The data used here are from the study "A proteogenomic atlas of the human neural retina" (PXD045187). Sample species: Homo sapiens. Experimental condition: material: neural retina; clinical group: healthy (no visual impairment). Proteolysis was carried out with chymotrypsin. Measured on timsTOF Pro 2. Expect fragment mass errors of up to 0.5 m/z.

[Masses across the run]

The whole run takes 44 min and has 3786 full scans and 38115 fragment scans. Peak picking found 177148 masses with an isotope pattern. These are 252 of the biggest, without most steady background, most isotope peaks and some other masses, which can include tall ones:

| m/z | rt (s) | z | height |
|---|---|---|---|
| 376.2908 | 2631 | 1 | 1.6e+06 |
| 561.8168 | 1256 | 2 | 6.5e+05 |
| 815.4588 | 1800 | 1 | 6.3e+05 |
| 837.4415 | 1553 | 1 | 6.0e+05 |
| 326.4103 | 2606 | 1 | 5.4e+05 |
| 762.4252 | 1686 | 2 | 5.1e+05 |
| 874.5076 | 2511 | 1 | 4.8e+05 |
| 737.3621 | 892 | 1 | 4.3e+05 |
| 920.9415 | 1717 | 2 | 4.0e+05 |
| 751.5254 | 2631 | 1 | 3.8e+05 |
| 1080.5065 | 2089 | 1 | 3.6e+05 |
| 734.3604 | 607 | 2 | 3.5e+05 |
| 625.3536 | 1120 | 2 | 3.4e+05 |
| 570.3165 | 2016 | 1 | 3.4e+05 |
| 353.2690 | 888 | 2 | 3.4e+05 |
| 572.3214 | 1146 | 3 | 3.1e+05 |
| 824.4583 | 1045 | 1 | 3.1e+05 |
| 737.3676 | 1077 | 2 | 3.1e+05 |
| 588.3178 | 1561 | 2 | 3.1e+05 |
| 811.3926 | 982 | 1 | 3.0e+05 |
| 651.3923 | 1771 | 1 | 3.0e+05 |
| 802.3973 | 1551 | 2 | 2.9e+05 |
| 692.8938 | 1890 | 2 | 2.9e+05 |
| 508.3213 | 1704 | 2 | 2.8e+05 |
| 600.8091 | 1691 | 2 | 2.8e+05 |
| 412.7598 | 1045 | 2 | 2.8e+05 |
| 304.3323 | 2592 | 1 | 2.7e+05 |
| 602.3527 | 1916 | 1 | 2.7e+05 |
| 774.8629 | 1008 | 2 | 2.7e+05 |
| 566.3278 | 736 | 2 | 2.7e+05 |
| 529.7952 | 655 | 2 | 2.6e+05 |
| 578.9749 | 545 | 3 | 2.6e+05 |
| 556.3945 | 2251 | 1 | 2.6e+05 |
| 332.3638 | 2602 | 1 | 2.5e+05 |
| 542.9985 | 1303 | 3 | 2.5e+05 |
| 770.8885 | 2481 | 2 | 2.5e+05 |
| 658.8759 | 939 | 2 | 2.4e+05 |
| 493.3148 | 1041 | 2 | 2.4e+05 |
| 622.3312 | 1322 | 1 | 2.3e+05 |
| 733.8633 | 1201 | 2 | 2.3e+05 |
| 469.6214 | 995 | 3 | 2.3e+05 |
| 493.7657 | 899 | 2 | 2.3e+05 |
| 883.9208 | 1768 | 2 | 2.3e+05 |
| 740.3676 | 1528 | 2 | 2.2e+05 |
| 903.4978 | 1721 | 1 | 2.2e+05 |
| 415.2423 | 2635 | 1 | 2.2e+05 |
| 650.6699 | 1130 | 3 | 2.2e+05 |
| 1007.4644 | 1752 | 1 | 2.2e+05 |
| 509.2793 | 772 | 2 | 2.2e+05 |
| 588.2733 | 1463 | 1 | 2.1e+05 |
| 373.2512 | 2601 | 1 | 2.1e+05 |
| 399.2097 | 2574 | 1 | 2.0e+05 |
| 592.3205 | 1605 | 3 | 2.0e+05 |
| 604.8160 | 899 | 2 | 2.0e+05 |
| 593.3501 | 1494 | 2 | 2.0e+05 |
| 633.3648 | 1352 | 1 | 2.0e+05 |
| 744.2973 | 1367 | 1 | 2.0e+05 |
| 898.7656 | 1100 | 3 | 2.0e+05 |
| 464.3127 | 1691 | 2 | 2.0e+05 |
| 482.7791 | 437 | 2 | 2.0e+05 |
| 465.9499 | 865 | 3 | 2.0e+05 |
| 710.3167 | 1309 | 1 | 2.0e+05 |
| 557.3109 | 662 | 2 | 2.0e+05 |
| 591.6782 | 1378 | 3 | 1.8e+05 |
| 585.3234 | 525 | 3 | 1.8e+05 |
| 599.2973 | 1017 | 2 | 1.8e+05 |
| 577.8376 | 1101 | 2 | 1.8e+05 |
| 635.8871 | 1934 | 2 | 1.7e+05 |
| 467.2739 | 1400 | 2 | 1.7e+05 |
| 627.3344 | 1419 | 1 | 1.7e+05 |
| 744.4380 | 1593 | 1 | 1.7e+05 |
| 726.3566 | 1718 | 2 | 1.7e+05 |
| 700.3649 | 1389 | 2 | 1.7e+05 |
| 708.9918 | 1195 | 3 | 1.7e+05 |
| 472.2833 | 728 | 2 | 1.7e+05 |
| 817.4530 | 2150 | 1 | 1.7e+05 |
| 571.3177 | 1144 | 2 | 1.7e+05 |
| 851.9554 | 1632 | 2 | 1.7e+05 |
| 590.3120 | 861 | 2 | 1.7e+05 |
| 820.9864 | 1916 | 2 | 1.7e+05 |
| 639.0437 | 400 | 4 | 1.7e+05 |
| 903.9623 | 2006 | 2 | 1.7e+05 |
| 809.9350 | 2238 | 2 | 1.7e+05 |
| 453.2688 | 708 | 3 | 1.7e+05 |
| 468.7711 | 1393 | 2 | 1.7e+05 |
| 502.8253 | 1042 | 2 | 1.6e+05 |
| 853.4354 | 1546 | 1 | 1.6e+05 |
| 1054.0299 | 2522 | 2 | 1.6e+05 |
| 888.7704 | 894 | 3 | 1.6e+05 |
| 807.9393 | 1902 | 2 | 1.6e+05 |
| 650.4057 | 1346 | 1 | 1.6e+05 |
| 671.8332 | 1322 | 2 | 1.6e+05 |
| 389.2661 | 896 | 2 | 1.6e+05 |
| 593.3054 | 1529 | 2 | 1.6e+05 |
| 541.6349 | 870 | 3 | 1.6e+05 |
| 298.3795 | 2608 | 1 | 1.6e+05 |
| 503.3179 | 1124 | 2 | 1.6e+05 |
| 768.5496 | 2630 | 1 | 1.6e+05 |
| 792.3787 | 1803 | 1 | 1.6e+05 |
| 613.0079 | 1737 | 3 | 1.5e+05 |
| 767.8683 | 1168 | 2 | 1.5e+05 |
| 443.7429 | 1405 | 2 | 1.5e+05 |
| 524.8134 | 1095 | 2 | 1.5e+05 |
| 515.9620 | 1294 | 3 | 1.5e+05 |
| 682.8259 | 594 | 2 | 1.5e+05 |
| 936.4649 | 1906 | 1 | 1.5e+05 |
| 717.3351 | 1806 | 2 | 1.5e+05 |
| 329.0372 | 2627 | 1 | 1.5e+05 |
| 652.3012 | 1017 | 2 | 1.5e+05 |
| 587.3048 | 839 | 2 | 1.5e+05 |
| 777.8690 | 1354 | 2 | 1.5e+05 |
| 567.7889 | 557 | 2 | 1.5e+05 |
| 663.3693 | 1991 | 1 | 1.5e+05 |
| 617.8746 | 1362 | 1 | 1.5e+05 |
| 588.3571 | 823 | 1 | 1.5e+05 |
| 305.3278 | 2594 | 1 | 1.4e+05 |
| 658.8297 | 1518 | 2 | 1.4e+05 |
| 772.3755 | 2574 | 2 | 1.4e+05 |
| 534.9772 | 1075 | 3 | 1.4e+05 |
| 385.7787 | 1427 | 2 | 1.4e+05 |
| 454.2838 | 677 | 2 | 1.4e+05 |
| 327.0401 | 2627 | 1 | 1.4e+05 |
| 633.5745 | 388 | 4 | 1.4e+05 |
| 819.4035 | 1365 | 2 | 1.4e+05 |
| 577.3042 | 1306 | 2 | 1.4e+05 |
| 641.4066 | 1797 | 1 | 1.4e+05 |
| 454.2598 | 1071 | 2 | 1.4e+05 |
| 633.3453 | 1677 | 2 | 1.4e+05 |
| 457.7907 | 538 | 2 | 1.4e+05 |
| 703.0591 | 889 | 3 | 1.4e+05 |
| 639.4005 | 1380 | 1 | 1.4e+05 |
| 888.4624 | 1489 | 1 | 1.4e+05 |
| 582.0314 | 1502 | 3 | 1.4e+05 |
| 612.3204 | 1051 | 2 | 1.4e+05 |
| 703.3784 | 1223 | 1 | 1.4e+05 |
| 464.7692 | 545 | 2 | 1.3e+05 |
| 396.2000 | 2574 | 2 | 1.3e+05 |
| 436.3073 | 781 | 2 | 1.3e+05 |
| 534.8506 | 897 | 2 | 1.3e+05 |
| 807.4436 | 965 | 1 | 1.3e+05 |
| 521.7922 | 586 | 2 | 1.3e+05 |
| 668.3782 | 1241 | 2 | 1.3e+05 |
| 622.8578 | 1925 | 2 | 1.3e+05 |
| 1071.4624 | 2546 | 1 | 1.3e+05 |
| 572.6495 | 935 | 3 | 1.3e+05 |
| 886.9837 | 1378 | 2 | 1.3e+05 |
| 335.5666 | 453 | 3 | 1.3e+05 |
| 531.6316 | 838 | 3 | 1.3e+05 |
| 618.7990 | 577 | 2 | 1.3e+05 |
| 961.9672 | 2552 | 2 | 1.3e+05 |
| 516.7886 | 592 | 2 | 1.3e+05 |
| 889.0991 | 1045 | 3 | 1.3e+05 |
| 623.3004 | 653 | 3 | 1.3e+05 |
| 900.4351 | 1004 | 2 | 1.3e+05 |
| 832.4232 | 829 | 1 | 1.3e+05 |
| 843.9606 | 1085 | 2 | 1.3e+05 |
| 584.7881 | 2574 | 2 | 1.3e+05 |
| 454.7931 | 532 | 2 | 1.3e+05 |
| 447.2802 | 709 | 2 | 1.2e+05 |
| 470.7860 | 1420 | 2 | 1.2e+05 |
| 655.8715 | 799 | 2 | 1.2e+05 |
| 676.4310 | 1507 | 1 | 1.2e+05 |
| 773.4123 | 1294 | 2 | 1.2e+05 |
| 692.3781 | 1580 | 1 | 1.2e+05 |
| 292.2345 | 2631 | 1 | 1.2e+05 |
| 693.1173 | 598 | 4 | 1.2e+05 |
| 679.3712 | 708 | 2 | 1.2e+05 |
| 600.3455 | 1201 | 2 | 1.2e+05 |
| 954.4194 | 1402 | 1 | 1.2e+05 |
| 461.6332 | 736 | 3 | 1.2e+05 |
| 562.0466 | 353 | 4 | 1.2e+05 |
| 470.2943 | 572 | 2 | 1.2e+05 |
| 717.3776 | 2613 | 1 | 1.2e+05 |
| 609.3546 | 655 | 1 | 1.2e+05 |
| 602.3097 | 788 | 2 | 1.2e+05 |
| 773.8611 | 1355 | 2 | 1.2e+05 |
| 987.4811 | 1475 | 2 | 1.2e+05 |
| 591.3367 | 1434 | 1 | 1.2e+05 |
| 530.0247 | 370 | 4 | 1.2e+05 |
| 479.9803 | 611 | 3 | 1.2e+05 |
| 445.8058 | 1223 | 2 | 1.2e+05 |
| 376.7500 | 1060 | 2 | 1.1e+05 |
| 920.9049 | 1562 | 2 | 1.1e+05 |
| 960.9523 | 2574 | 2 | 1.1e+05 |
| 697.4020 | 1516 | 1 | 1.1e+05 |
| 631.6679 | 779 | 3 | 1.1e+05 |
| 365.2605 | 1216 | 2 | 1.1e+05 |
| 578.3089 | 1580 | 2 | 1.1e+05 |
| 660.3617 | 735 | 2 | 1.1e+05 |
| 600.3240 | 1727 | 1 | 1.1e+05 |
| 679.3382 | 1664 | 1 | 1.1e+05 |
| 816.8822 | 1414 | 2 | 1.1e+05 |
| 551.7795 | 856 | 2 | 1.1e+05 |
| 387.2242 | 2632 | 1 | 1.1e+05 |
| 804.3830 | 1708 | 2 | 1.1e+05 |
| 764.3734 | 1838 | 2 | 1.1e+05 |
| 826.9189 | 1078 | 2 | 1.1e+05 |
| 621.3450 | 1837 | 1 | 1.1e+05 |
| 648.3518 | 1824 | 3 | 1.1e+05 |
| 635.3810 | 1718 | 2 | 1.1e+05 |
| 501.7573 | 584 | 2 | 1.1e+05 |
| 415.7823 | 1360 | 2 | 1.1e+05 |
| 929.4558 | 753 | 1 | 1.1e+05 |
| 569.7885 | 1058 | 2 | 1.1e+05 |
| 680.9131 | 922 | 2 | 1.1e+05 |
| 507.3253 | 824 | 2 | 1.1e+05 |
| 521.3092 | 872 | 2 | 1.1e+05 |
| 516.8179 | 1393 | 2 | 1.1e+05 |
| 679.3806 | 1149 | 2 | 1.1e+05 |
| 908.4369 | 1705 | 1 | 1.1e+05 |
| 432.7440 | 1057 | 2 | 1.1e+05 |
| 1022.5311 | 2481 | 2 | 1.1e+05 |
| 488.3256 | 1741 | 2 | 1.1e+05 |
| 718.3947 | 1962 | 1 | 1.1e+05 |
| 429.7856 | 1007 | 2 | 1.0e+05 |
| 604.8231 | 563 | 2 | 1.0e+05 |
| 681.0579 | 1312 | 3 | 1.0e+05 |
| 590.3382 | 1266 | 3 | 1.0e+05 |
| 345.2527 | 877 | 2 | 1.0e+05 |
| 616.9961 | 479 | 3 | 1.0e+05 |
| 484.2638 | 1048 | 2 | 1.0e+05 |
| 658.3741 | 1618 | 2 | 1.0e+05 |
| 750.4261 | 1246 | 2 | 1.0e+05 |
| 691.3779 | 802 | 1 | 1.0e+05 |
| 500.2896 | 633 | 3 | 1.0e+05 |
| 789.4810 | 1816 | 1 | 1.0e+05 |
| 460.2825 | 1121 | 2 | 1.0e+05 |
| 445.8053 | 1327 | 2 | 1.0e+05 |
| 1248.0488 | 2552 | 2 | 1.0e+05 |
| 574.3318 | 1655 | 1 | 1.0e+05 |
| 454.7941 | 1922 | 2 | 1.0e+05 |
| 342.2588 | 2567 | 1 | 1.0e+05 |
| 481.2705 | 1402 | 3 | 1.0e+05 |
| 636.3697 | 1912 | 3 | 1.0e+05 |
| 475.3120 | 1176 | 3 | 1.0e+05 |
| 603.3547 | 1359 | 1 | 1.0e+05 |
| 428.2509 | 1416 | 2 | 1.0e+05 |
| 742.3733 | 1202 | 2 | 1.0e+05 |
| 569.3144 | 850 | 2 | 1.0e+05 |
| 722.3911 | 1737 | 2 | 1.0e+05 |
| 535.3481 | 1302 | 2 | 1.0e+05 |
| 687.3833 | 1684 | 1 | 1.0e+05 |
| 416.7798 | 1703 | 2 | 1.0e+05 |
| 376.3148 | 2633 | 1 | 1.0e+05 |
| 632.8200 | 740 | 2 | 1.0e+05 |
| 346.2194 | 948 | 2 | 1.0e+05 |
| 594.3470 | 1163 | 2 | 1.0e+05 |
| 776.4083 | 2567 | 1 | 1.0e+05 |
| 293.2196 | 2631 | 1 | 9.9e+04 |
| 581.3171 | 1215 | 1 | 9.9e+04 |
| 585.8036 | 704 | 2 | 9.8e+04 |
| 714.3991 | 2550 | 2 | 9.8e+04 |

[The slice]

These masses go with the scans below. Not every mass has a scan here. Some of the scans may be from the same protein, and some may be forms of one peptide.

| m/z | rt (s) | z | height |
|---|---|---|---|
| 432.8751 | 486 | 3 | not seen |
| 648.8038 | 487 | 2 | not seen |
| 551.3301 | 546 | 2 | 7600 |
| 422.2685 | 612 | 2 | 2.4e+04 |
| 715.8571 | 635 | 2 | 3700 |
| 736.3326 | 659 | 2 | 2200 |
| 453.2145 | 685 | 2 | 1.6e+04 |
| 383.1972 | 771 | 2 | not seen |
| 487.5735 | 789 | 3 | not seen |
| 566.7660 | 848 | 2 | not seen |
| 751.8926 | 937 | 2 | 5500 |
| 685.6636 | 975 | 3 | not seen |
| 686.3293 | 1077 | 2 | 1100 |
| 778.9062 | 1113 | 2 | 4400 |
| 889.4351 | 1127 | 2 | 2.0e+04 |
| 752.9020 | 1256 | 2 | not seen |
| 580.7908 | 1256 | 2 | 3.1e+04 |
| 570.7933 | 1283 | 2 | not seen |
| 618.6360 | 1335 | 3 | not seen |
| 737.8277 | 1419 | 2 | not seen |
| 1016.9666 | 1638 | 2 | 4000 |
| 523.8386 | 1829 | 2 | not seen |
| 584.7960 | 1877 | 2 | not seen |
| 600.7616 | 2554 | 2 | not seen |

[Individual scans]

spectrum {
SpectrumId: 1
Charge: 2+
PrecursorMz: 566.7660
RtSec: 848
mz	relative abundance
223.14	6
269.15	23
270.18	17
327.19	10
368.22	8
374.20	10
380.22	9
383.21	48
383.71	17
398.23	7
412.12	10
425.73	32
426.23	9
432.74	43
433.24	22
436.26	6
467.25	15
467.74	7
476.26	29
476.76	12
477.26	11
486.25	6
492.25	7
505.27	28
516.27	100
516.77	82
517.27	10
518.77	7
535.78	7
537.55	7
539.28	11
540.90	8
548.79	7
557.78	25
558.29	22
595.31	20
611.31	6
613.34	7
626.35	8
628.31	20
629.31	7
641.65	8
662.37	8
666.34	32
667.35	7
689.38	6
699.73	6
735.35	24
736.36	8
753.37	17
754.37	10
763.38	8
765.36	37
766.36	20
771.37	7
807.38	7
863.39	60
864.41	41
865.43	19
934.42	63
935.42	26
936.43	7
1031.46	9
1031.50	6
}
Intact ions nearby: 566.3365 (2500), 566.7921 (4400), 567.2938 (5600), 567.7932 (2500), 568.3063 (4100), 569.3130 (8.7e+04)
Call: TPAGATEHVSY
Chance of being right: 99%
Other contenders: none found
Interpreted peaks: 269.15 is y2+; 270.18 is b3+; 327.19 is b4+; 368.22 is y3+; 380.22 is b5-H2O+; 383.21 is b8++; 398.23 is b5+; 467.74 is y9++; 476.26 is b10++; 505.27 is y4+; 516.27 is y10++; 557.78 is precursor-H2O++; 611.31 is b7-NH3+; 628.31 is b7+; 629.31 is b7+ isotope; 735.35 is y6+; 736.36 is y6+ isotope; 765.36 is b8+; 766.36 is b8+ isotope; 863.39 is y8+; 934.42 is y9+; 935.42 is y9+ isotope; 1031.46 is y10+

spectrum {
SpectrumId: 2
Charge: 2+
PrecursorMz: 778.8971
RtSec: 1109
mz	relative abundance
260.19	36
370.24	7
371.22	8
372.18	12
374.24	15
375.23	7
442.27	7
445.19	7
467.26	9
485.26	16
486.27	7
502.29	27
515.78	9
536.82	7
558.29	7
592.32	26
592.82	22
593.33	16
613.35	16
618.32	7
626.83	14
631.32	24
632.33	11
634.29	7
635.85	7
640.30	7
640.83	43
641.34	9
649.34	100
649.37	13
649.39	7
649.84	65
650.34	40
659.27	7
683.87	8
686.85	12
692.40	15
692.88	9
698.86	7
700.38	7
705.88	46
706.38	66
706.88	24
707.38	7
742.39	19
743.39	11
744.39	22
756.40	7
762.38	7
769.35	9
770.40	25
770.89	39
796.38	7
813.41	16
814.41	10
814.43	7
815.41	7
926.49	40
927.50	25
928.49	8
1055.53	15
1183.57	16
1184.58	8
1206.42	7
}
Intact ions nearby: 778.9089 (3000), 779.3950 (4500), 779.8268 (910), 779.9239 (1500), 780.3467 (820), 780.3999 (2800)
Call: ALGQKDEALEQNIQ
Chance of being right: 99%
Other contenders: none found
Interpreted peaks: 260.19 is y2+; 370.24 is b4+; 374.24 is y3+; 485.26 is y4-NH3+; 502.29 is y4+; 592.32 is b11++; 613.35 is b6+; 631.32 is y5+; 632.33 is y5+ isotope; 649.34 is b12++ or y11-H2O++; 686.85 is y12++; 705.88 is b13++; 742.39 is b7+; 743.39 is b7+ isotope; 744.39 is y6+; 796.38 is b8-NH3+; 813.41 is b8+; 814.41 is b8+ isotope; 926.49 is b9+; 1055.53 is b10+; 1183.57 is b11+; 1184.58 is b11+ isotope

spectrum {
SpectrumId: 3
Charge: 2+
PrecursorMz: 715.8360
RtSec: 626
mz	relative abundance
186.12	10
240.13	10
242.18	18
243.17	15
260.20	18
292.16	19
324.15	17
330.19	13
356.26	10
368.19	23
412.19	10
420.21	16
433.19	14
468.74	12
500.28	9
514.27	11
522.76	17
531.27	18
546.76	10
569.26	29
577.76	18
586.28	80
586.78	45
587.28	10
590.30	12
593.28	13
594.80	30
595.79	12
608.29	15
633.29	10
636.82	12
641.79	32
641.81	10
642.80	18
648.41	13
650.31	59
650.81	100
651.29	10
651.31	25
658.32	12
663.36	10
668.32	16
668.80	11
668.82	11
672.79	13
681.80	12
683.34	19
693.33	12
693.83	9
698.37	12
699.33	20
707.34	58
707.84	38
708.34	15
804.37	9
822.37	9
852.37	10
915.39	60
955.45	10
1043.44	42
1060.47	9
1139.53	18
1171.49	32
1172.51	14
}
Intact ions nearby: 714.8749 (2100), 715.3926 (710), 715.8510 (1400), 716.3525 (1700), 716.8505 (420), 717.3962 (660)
Call: YQQTHEQQQQL
Chance of being right: 99%
Other contenders: none found
Interpreted peaks: 242.18 is y2-H2O+; 260.20 is y2+; 292.16 is b2+; 420.21 is b3+; 586.28 is b9++; 650.31 is b10++; 658.32 is b5+; 915.39 is b7+; 1043.44 is b8+; 1139.53 is y9+; 1171.49 is b9+; 1172.51 is b9+ isotope

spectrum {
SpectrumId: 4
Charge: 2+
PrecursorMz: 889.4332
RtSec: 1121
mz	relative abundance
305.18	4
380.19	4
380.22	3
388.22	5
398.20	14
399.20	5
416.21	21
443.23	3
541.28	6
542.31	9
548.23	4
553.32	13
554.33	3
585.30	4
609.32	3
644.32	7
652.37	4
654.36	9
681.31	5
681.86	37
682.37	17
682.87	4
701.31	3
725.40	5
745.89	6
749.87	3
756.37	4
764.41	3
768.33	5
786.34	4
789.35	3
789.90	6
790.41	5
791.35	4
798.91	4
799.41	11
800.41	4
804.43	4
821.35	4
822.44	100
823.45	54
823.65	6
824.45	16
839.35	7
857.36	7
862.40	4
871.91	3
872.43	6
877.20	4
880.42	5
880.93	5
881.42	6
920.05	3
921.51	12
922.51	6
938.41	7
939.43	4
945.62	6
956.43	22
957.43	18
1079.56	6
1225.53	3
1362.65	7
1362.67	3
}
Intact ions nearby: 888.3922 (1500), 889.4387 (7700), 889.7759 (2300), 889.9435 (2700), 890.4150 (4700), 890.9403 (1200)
Call: EASQPADSAVPATSGKVY
Chance of being right: 99%
Other contenders: none found
Interpreted peaks: 388.22 is a4+; 398.20 is b4-H2O+; 416.21 is b4+; 553.32 is y5+; 554.33 is y5+ isotope; 654.36 is y6+; 681.31 is b7-H2O+; 681.86 is y14++; 725.40 is y7+; 745.89 is y15++; 768.33 is b8-H2O+; 786.34 is b8+; 789.35 is y16++; 804.43 is y8-H2O+; 822.44 is y8+; 823.45 is y8+ isotope; 839.35 is b9-H2O+; 857.36 is b9+; 880.42 is precursor-H2O++; 921.51 is y9+; 922.51 is y9+ isotope; 938.41 is b10-H2O+; 956.43 is b10+; 1079.56 is y11+; 1225.53 is b13+; 1362.65 is y14+

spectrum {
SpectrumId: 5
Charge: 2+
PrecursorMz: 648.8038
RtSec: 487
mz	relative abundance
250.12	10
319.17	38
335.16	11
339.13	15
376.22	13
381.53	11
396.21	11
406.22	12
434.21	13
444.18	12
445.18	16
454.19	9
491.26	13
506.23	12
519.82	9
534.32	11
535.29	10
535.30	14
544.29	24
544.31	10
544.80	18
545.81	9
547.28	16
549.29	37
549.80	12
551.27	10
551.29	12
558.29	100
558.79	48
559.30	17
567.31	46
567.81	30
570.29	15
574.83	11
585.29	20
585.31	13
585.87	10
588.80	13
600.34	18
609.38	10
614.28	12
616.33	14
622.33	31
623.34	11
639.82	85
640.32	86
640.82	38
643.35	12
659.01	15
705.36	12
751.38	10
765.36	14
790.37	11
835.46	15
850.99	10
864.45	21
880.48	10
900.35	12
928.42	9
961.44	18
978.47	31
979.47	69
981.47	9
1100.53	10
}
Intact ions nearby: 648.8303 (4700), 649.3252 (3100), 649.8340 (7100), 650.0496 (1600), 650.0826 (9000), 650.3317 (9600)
Call: ERHQAQIDHY
Chance of being right: 99%
Other contenders: none found
Interpreted peaks: 319.17 is y2+; 406.22 is b3-NH3+; 434.21 is y3+; 506.23 is y8++; 534.32 is b4-NH3+; 547.28 is y4+; 551.29 is b4+; 558.29 is b9++; 622.33 is b5+; 623.34 is b5+ isotope; 639.82 is precursor-H2O++; 961.44 is b8-NH3+; 978.47 is b8+

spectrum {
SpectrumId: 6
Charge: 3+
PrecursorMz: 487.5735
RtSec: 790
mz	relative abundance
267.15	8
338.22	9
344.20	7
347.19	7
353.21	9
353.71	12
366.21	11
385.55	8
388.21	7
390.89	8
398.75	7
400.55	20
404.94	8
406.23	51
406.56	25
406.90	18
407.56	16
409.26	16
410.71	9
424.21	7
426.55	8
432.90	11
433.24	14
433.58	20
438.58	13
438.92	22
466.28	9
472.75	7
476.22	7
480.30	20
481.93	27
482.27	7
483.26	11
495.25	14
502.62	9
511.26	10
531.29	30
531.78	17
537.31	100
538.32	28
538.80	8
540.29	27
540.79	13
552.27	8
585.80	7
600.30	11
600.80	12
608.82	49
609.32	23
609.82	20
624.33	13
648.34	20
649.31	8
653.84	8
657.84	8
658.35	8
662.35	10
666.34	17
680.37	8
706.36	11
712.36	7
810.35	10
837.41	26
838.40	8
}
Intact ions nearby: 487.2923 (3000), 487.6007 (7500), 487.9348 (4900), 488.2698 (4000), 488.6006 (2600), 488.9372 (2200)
Call: FPHELDGQGARPH
Chance of being right: 99%
Other contenders: none found
Interpreted peaks: 398.75 is b7++; 406.23 is y11+++; 409.26 is y3+; 476.22 is y9++; 480.30 is y4+; 511.26 is b4+; 537.31 is y5+; 538.32 is y5+ isotope; 540.29 is y10++; 608.82 is y11++; 624.33 is b5+; 648.34 is y6-NH3+ or y12-H2O++; 837.41 is y8+; 838.40 is y8+ isotope

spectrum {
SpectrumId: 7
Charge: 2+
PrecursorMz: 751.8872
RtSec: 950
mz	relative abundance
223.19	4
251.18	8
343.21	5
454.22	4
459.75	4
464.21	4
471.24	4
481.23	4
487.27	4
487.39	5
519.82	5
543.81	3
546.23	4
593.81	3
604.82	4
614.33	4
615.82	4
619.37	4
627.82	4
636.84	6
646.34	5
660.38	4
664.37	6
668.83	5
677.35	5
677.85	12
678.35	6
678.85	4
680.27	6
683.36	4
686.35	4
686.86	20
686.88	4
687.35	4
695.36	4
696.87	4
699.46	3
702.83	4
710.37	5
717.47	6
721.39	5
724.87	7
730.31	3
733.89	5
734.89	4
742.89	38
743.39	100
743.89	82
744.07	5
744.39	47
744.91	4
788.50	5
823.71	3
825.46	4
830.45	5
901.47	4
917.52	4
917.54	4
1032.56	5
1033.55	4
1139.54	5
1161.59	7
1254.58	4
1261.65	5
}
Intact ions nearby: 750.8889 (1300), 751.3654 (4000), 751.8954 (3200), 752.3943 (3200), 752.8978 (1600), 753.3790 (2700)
Call: QNVEDEAETKKVL
Chance of being right: 99%
Other contenders: none found
Interpreted peaks: 454.22 is b4-NH3+; 471.24 is b4+; 487.39 is y4+; 699.46 is y6-H2O+; 717.47 is y6+; 742.89 is precursor-H2O++; 788.50 is y7+; 917.54 is y8+; 1032.56 is y9+; 1033.55 is y9+ isotope; 1161.59 is y10+; 1254.58 is b11-H2O+

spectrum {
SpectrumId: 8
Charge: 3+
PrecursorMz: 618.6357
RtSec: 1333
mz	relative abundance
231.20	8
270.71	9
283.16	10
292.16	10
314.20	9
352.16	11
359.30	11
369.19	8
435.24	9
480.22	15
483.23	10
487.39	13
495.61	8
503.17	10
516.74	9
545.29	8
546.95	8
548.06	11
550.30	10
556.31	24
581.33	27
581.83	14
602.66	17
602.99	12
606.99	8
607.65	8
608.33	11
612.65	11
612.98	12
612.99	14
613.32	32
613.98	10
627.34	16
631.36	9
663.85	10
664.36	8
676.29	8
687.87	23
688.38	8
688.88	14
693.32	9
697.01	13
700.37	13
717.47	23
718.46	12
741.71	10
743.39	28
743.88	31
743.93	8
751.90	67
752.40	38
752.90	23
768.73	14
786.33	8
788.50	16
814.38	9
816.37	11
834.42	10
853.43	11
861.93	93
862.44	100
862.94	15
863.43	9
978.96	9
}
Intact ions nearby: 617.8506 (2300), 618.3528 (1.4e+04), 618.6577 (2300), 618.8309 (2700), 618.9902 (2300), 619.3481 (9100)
Relative to scan 7, the neutral mass is about 351.13 Da heavier. Recurring here: scan 7's y4+, y6+ and y7+.
Call: MGYQNVEDEAETKKVL
Chance of being right: 99%
Other contenders: none found
Interpreted peaks: 231.20 is y2+; 352.16 is b3+; 359.30 is y3+; 480.22 is b4+; 487.39 is y4+; 495.61 is y13-H2O+++; 516.74 is y9++; 581.33 is y10++; 612.99 is precursor-H2O+++; 687.87 is y12++; 693.32 is b6+; 717.47 is y6+; 718.46 is y6+ isotope; 751.90 is y13++; 788.50 is y7+; 861.93 is y15++ or b15++

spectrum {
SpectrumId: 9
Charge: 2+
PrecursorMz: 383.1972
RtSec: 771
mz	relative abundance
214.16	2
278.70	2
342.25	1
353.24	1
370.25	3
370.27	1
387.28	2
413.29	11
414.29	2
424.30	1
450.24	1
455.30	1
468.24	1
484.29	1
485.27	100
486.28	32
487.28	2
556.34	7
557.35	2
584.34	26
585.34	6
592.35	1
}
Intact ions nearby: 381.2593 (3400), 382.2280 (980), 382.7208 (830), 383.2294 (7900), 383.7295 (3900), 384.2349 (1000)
Call: GRVGDVY
Chance of being right: 98%
Other contenders: none found
Interpreted peaks: 370.25 is b4+; 485.27 is b5+; 486.28 is b5+ isotope; 556.34 is a6+; 584.34 is b6+; 585.34 is b6+ isotope

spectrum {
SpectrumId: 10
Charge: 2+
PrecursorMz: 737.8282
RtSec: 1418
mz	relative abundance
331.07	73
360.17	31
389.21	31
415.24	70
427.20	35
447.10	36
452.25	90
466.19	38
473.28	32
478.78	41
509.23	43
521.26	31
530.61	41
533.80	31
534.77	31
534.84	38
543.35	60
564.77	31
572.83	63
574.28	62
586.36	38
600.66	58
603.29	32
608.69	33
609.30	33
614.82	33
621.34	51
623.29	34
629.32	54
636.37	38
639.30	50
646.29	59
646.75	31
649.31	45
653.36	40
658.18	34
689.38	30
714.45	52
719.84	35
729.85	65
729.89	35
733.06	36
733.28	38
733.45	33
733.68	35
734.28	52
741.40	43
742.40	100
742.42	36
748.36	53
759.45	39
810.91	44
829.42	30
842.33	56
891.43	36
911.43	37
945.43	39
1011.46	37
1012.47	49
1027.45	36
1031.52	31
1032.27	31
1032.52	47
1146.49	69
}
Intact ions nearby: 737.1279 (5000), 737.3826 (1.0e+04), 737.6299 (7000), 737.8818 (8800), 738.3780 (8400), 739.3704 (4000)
Call: RSSNPSISDDSYF
Chance of being right: 95%
Other contenders: none found
Interpreted peaks: 427.20 is b4-H2O+; 629.32 is b6+; 646.29 is y5+; 733.28 is y6+; 742.40 is b7+; 829.42 is b8+; 1146.49 is b11+

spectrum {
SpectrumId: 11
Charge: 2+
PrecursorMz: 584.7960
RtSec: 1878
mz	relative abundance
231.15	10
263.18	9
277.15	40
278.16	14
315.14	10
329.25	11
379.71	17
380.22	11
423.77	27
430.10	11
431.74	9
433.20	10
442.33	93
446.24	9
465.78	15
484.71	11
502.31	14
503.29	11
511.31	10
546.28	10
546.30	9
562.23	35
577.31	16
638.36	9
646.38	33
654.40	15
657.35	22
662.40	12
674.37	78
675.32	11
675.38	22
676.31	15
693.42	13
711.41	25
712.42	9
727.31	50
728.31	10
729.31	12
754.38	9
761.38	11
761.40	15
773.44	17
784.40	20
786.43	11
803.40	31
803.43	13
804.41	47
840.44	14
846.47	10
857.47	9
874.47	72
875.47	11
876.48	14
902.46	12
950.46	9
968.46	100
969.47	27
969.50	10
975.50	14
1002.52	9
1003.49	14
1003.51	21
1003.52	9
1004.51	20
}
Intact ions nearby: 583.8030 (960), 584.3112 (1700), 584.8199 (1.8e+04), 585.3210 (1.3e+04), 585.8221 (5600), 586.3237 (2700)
Call: TVKLPDGYEF
Chance of being right: 99%
Other contenders: none found
Interpreted peaks: 277.15 is y2-H2O+; 329.25 is b3+; 442.33 is b4+; 484.71 is y8++; 654.40 is b6+; 693.42 is b7-H2O+; 711.41 is b7+; 712.42 is b7+ isotope; 727.31 is y6+; 728.31 is y6+ isotope; 840.44 is y7+; 857.47 is b8-NH3+; 874.47 is b8+; 875.47 is b8+ isotope; 950.46 is y8-H2O+; 968.46 is y8+; 969.47 is y8+ isotope; 1003.51 is b9+

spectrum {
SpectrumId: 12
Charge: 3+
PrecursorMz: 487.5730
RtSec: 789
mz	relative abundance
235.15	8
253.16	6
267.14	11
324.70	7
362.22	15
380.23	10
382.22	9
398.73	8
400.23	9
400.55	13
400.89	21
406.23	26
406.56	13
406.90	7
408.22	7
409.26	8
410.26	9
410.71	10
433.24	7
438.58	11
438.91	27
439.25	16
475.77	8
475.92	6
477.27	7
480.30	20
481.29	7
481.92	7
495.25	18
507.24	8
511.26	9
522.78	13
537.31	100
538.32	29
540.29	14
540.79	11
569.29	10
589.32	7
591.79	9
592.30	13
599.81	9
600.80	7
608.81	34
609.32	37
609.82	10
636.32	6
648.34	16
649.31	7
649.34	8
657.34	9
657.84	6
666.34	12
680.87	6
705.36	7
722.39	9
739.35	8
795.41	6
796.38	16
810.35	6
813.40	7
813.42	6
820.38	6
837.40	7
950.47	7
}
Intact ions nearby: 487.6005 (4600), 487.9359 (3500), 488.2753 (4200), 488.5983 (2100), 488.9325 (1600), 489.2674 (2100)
The same precursor as scan 6 and at about the same time. The peaks in common include that scan's y3+, y4+, y5+, y8+, y9++, y10++, y11++ and y11+++.
Call: FPHELDGQGARPH
Chance of being right: 99%
Other contenders: none found
Interpreted peaks: 235.15 is y2-H2O+; 253.16 is y2+; 382.22 is b3+; 398.73 is b7++; 406.56 is y11+++; 409.26 is y3+; 438.91 is y12+++; 475.77 is y9++; 480.30 is y4+; 481.29 is y4+ isotope; 511.26 is b4+; 537.31 is y5+; 538.32 is y5+ isotope; 540.29 is y10++; 608.81 is y11++; 648.34 is y12-H2O++ or y6-NH3+; 657.34 is y12++; 722.39 is y7+; 739.35 is b6+; 796.38 is b7+; 837.40 is y8+; 950.47 is y9+

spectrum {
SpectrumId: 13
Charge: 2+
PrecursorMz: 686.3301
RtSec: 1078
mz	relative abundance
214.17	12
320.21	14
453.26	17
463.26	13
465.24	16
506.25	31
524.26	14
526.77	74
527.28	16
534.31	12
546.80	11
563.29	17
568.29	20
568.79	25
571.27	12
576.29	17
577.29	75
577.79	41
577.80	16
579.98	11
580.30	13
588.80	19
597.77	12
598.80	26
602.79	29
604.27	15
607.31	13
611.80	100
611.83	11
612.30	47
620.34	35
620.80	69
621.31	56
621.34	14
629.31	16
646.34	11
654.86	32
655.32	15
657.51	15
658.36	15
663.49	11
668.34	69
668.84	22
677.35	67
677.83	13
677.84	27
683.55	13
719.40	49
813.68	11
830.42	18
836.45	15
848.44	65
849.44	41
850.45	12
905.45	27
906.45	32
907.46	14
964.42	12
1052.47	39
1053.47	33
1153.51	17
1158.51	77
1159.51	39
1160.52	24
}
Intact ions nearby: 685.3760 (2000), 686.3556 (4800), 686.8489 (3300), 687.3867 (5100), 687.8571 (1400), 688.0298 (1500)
Call: GRPPPDVEGM[Oxidation]TSL
Chance of being right: 99%
Other contenders: none found
Interpreted peaks: 214.17 is b2+; 320.21 is y3+; 453.26 is b9++; 506.25 is y5-H2O+; 524.26 is y5+; 526.77 is b10++; 577.29 is b11++; 620.34 is b6+; 620.80 is b12++; 677.35 is precursor-H2O++; 719.40 is b7+; 830.42 is b8-H2O+; 848.44 is b8+; 849.44 is b8+ isotope; 905.45 is b9+; 964.42 is y9+; 1052.47 is b10+; 1053.47 is b10+ isotope; 1153.51 is b11+; 1158.51 is y11+; 1159.51 is y11+ isotope

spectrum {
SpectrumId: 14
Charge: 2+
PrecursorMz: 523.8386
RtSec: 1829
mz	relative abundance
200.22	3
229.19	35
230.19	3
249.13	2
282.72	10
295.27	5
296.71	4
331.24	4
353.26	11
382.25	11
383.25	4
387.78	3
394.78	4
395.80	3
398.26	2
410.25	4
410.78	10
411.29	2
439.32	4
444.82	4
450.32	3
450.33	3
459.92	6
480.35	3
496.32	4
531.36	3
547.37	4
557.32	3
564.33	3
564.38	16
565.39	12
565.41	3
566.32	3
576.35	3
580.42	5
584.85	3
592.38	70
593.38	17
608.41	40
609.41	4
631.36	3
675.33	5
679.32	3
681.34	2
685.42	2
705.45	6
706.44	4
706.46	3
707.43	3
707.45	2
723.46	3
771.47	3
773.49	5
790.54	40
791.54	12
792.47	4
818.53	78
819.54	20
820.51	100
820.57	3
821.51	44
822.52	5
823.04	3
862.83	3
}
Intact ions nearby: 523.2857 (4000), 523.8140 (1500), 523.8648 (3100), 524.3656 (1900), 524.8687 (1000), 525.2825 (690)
Call: LLPRQPLPL
Chance of being right: 99%
Other contenders: none found
Interpreted peaks: 229.19 is y2+; 353.26 is b6++; 410.78 is y7++; 439.32 is y4+; 480.35 is b4+; 580.42 is a5+; 608.41 is b5+; 609.41 is b5+ isotope; 705.45 is b6+; 723.46 is y6+; 818.53 is b7+; 819.54 is b7+ isotope; 820.51 is y7+

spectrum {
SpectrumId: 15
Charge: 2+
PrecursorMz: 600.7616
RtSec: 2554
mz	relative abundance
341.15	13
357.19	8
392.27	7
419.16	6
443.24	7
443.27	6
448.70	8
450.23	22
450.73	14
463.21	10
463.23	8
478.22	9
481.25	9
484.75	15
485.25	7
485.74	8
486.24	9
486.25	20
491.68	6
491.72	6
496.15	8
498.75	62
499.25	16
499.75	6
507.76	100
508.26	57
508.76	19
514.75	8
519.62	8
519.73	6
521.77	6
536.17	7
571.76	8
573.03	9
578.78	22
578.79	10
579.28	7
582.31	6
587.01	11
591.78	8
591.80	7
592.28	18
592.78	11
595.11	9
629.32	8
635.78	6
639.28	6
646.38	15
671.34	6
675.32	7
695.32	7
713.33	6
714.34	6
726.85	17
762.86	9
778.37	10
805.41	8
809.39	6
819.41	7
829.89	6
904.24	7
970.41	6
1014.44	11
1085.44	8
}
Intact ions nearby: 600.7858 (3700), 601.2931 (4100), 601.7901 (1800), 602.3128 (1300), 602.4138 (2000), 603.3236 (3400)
Call: unassigned

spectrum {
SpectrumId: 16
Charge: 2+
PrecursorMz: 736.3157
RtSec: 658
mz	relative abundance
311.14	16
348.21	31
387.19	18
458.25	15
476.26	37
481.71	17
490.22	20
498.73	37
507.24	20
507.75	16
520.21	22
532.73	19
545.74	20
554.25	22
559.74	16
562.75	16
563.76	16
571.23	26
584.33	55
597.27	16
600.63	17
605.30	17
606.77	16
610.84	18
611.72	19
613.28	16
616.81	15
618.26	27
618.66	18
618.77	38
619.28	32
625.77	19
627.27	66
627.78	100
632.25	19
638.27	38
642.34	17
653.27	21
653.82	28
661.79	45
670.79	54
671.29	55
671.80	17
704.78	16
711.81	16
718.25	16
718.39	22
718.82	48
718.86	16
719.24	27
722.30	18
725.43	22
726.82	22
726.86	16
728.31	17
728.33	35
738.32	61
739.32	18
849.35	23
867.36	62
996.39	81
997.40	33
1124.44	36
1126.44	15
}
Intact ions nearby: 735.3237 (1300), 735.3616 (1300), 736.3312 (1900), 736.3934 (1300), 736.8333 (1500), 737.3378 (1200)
Call: EENHQTQEQESL
Chance of being right: 99%
Other contenders: none found
Interpreted peaks: 348.21 is y3+; 458.25 is y4-H2O+; 476.26 is y4+; 498.73 is b8++; 605.30 is y5+; 627.27 is b10++; 638.27 is b5+; 670.79 is b11++; 722.30 is b6-NH3+; 849.35 is b7-H2O+; 867.36 is b7+; 996.39 is b8+; 997.40 is b8+ isotope; 1124.44 is b9+

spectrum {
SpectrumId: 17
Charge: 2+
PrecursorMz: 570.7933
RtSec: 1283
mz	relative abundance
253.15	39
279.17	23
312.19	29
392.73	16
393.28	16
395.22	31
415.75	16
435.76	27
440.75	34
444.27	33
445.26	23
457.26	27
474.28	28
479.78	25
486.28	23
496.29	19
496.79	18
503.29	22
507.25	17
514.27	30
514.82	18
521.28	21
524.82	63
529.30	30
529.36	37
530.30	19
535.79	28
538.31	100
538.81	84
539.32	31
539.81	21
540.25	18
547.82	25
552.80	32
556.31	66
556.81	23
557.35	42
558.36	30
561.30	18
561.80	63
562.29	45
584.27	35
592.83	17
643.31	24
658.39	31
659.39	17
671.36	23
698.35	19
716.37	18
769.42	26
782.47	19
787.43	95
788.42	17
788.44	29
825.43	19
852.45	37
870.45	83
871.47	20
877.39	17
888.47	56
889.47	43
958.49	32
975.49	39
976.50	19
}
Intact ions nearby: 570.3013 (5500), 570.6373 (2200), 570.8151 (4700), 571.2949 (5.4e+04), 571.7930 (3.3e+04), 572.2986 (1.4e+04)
Call: VKESLTETSF
Chance of being right: 99%
Other contenders: none found
Interpreted peaks: 253.15 is y2+; 444.27 is b4+; 521.28 is y9++; 529.30 is a5+; 561.80 is precursor-H2O++; 584.27 is y5+; 658.39 is b6+; 659.39 is b6+ isotope; 769.42 is b7-H2O+; 787.43 is b7+; 788.42 is b7+ isotope; 870.45 is b8-H2O+; 888.47 is b8+; 975.49 is b9+; 976.50 is b9+ isotope

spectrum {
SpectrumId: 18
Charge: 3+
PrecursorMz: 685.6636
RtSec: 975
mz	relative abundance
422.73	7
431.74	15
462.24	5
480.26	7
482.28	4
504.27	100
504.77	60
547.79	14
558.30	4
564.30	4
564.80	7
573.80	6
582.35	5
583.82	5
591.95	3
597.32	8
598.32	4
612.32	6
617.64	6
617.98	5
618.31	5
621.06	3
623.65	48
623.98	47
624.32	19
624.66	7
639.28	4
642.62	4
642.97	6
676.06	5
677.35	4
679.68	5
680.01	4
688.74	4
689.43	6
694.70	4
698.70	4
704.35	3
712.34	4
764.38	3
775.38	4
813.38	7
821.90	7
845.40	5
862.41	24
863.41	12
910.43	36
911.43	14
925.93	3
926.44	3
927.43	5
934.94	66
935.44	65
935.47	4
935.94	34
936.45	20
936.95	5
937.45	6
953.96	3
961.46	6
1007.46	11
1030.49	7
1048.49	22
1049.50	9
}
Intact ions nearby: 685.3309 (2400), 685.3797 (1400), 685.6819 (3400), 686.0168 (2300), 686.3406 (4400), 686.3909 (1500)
Call: SVPEPHAATASPPTDGTTRY
Chance of being right: 99%
Other contenders: none found
Interpreted peaks: 504.27 is y9++; 547.79 is y10++; 597.32 is y5+; 598.32 is y5+ isotope; 623.65 is y18+++; 712.34 is y6+; 813.38 is y7+; 821.90 is y16++; 862.41 is a9+; 910.43 is y8+; 911.43 is y8+ isotope; 934.94 is y18++; 961.46 is b10+; 1007.46 is y9+; 1048.49 is b11+; 1049.50 is b11+ isotope

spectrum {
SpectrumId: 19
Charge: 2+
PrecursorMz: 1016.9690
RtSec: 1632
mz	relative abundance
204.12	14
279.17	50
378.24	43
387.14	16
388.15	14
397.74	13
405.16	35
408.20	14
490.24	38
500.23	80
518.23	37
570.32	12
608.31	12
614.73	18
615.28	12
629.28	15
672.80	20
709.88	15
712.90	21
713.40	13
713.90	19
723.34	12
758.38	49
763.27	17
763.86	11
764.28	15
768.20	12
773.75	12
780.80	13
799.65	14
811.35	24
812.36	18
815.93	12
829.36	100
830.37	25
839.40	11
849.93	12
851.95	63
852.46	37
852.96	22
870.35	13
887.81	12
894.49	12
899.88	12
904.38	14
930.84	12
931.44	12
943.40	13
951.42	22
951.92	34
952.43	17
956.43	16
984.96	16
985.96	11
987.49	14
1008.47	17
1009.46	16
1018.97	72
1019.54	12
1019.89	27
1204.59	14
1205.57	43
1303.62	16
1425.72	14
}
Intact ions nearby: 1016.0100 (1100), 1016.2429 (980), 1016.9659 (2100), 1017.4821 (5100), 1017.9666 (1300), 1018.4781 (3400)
Call: SDDSIPDVPQKQDETVM[Oxidation]L
Chance of being right: 99%
Other contenders: none found
Interpreted peaks: 279.17 is y2+; 378.24 is y3+; 387.14 is b4-H2O+; 405.16 is b4+; 490.24 is a5+; 500.23 is b5-H2O+; 518.23 is b5+; 608.31 is y5+; 615.28 is b6+; 709.88 is y12++; 723.34 is y6+; 758.38 is y13++; 811.35 is b8-H2O+; 829.36 is b8+; 830.37 is b8+ isotope; 951.92 is b17++; 1204.59 is y10+; 1303.62 is y11+; 1425.72 is b13+

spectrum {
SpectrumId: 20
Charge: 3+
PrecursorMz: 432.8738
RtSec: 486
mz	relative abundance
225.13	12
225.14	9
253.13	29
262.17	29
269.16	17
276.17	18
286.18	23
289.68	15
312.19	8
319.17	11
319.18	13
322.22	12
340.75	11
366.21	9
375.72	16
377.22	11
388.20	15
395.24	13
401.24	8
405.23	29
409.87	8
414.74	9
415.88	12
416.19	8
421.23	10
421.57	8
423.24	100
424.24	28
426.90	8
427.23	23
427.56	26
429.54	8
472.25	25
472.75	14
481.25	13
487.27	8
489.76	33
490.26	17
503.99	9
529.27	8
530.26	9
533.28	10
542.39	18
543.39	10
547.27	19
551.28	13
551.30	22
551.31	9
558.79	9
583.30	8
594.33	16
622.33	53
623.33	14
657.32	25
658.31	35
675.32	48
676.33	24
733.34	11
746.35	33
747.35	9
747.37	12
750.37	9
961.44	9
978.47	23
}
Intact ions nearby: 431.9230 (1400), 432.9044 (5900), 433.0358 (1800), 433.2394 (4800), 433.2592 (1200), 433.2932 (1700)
Same neutral mass as scan 5, in a different charge state and at about the same time. The peaks in common include that scan's b4+, b5+, b8+, y2+ and y4+.
Call: ERHQAQIDHY
Chance of being right: 99%
Other contenders: none found
Interpreted peaks: 269.16 is b2-NH3+; 276.17 is b4++; 286.18 is b2+; 319.18 is y2+; 375.72 is b6++; 395.24 is a3+; 405.23 is b3-H2O+; 416.19 is y3-H2O+; 423.24 is b3+; 424.24 is b3+ isotope; 427.23 is precursor-H2O+++; 489.76 is b8++; 529.27 is y4-H2O+; 533.28 is b4-H2O+; 547.27 is y4+; 551.30 is b4+; 622.33 is b5+; 623.33 is b5+ isotope; 658.31 is y5-NH3+; 675.32 is y5+; 676.33 is y5+ isotope; 746.35 is y6+; 747.35 is y6+ isotope; 750.37 is b6+; 978.47 is b8+

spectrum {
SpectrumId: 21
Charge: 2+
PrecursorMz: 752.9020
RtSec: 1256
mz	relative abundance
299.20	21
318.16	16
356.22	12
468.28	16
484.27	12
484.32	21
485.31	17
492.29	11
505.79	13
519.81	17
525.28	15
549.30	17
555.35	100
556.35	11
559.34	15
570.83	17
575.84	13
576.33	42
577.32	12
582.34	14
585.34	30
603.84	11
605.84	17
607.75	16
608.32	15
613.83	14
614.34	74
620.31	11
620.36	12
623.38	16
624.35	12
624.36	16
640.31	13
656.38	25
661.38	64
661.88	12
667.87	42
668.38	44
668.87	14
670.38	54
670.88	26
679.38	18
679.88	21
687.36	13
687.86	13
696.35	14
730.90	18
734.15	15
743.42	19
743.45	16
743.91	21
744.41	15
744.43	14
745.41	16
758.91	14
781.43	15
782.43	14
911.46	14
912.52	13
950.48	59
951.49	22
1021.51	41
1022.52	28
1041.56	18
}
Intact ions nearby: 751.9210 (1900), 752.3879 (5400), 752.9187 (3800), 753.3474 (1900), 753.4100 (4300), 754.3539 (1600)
Call: GLQGKAPEKETSLF
Chance of being right: 99%
Other contenders: none found
Interpreted peaks: 299.20 is b3+; 356.22 is b4+; 484.32 is b5+; 555.35 is b6+; 556.35 is b6+ isotope; 603.84 is y11++; 667.87 is y12++; 670.38 is b13++; 743.91 is precursor-H2O++; 781.43 is b8+; 950.48 is y8+; 951.49 is y8+ isotope; 1021.51 is y9+; 1022.52 is y9+ isotope

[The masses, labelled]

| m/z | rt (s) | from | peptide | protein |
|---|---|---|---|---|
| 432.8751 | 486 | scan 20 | ERHQAQIDHY | RTN4 |
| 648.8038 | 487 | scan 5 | ERHQAQIDHY | RTN4 |
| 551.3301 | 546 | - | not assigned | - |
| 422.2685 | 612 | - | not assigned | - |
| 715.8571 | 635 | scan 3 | YQQTHEQQQQL | MAP1A |
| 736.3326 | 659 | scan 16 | EENHQTQEQESL | MAP1A |
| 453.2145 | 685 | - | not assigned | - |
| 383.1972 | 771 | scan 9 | GRVGDVY | SRSF2 (or a close relative) |
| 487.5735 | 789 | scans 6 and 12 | FPHELDGQGARPH | MAP1A |
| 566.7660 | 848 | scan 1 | TPAGATEHVSY | MAP1A |
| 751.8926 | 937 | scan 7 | QNVEDEAETKKVL | PALM |
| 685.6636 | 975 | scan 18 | SVPEPHAATASPPTDGTTRY | MAP1A |
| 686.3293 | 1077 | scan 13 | GRPPPDVEGM[Oxidation]TSL | SRSF2 |
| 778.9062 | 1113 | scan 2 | ALGQKDEALEQNIQ | MAP1A |
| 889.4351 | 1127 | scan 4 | EASQPADSAVPATSGKVY | MAP1A |
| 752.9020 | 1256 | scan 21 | GLQGKAPEKETSLF | MAP1A |
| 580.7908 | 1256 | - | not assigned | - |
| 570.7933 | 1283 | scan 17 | VKESLTETSF | RTN4 |
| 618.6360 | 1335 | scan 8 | MGYQNVEDEAETKKVL | PALM |
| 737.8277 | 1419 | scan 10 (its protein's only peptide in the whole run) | RSSNPSISDDSYF | SUGP2 (rests on one peptide) |
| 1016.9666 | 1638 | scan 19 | SDDSIPDVPQKQDETVM[Oxidation]L | RTN4 |
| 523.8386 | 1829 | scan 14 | LLPRQPLPL | PALM |
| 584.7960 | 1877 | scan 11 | TVKLPDGYEF | LGALS1 |
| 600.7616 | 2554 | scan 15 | not assigned | - |

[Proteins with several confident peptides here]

- Scans 1, 2, 3, 4, 6, 12, 16, 18 and 21: 8 peptides of Microtubule-associated protein 1A (MAP1A, P78559). These scans cover residues 705-718, 724-734, 785-802, 1254-1273, 1557-1570, 1573-1584, 1708-1720 and 2768-2778 of its 2803 residues.
- Scans 5, 17, 19 and 20: 3 peptides of Reticulon-4 (RTN4, Q9NQC3). These scans cover residues 749-776 and 1156-1165 of its 1192 residues.
- Scans 7, 8 and 14: 3 peptides of Paralemmin-1 (PALM, O75781). These scans cover residues 193-201 and 303-318 of its 387 residues.
- Scans 9 and 13: 2 peptides of Serine/arginine-rich splicing factor 2 (SRSF2, Q01130). These scans cover residues 4-16 and 38-44 of its 221 residues. 1 of the peptides could also come from a close relative.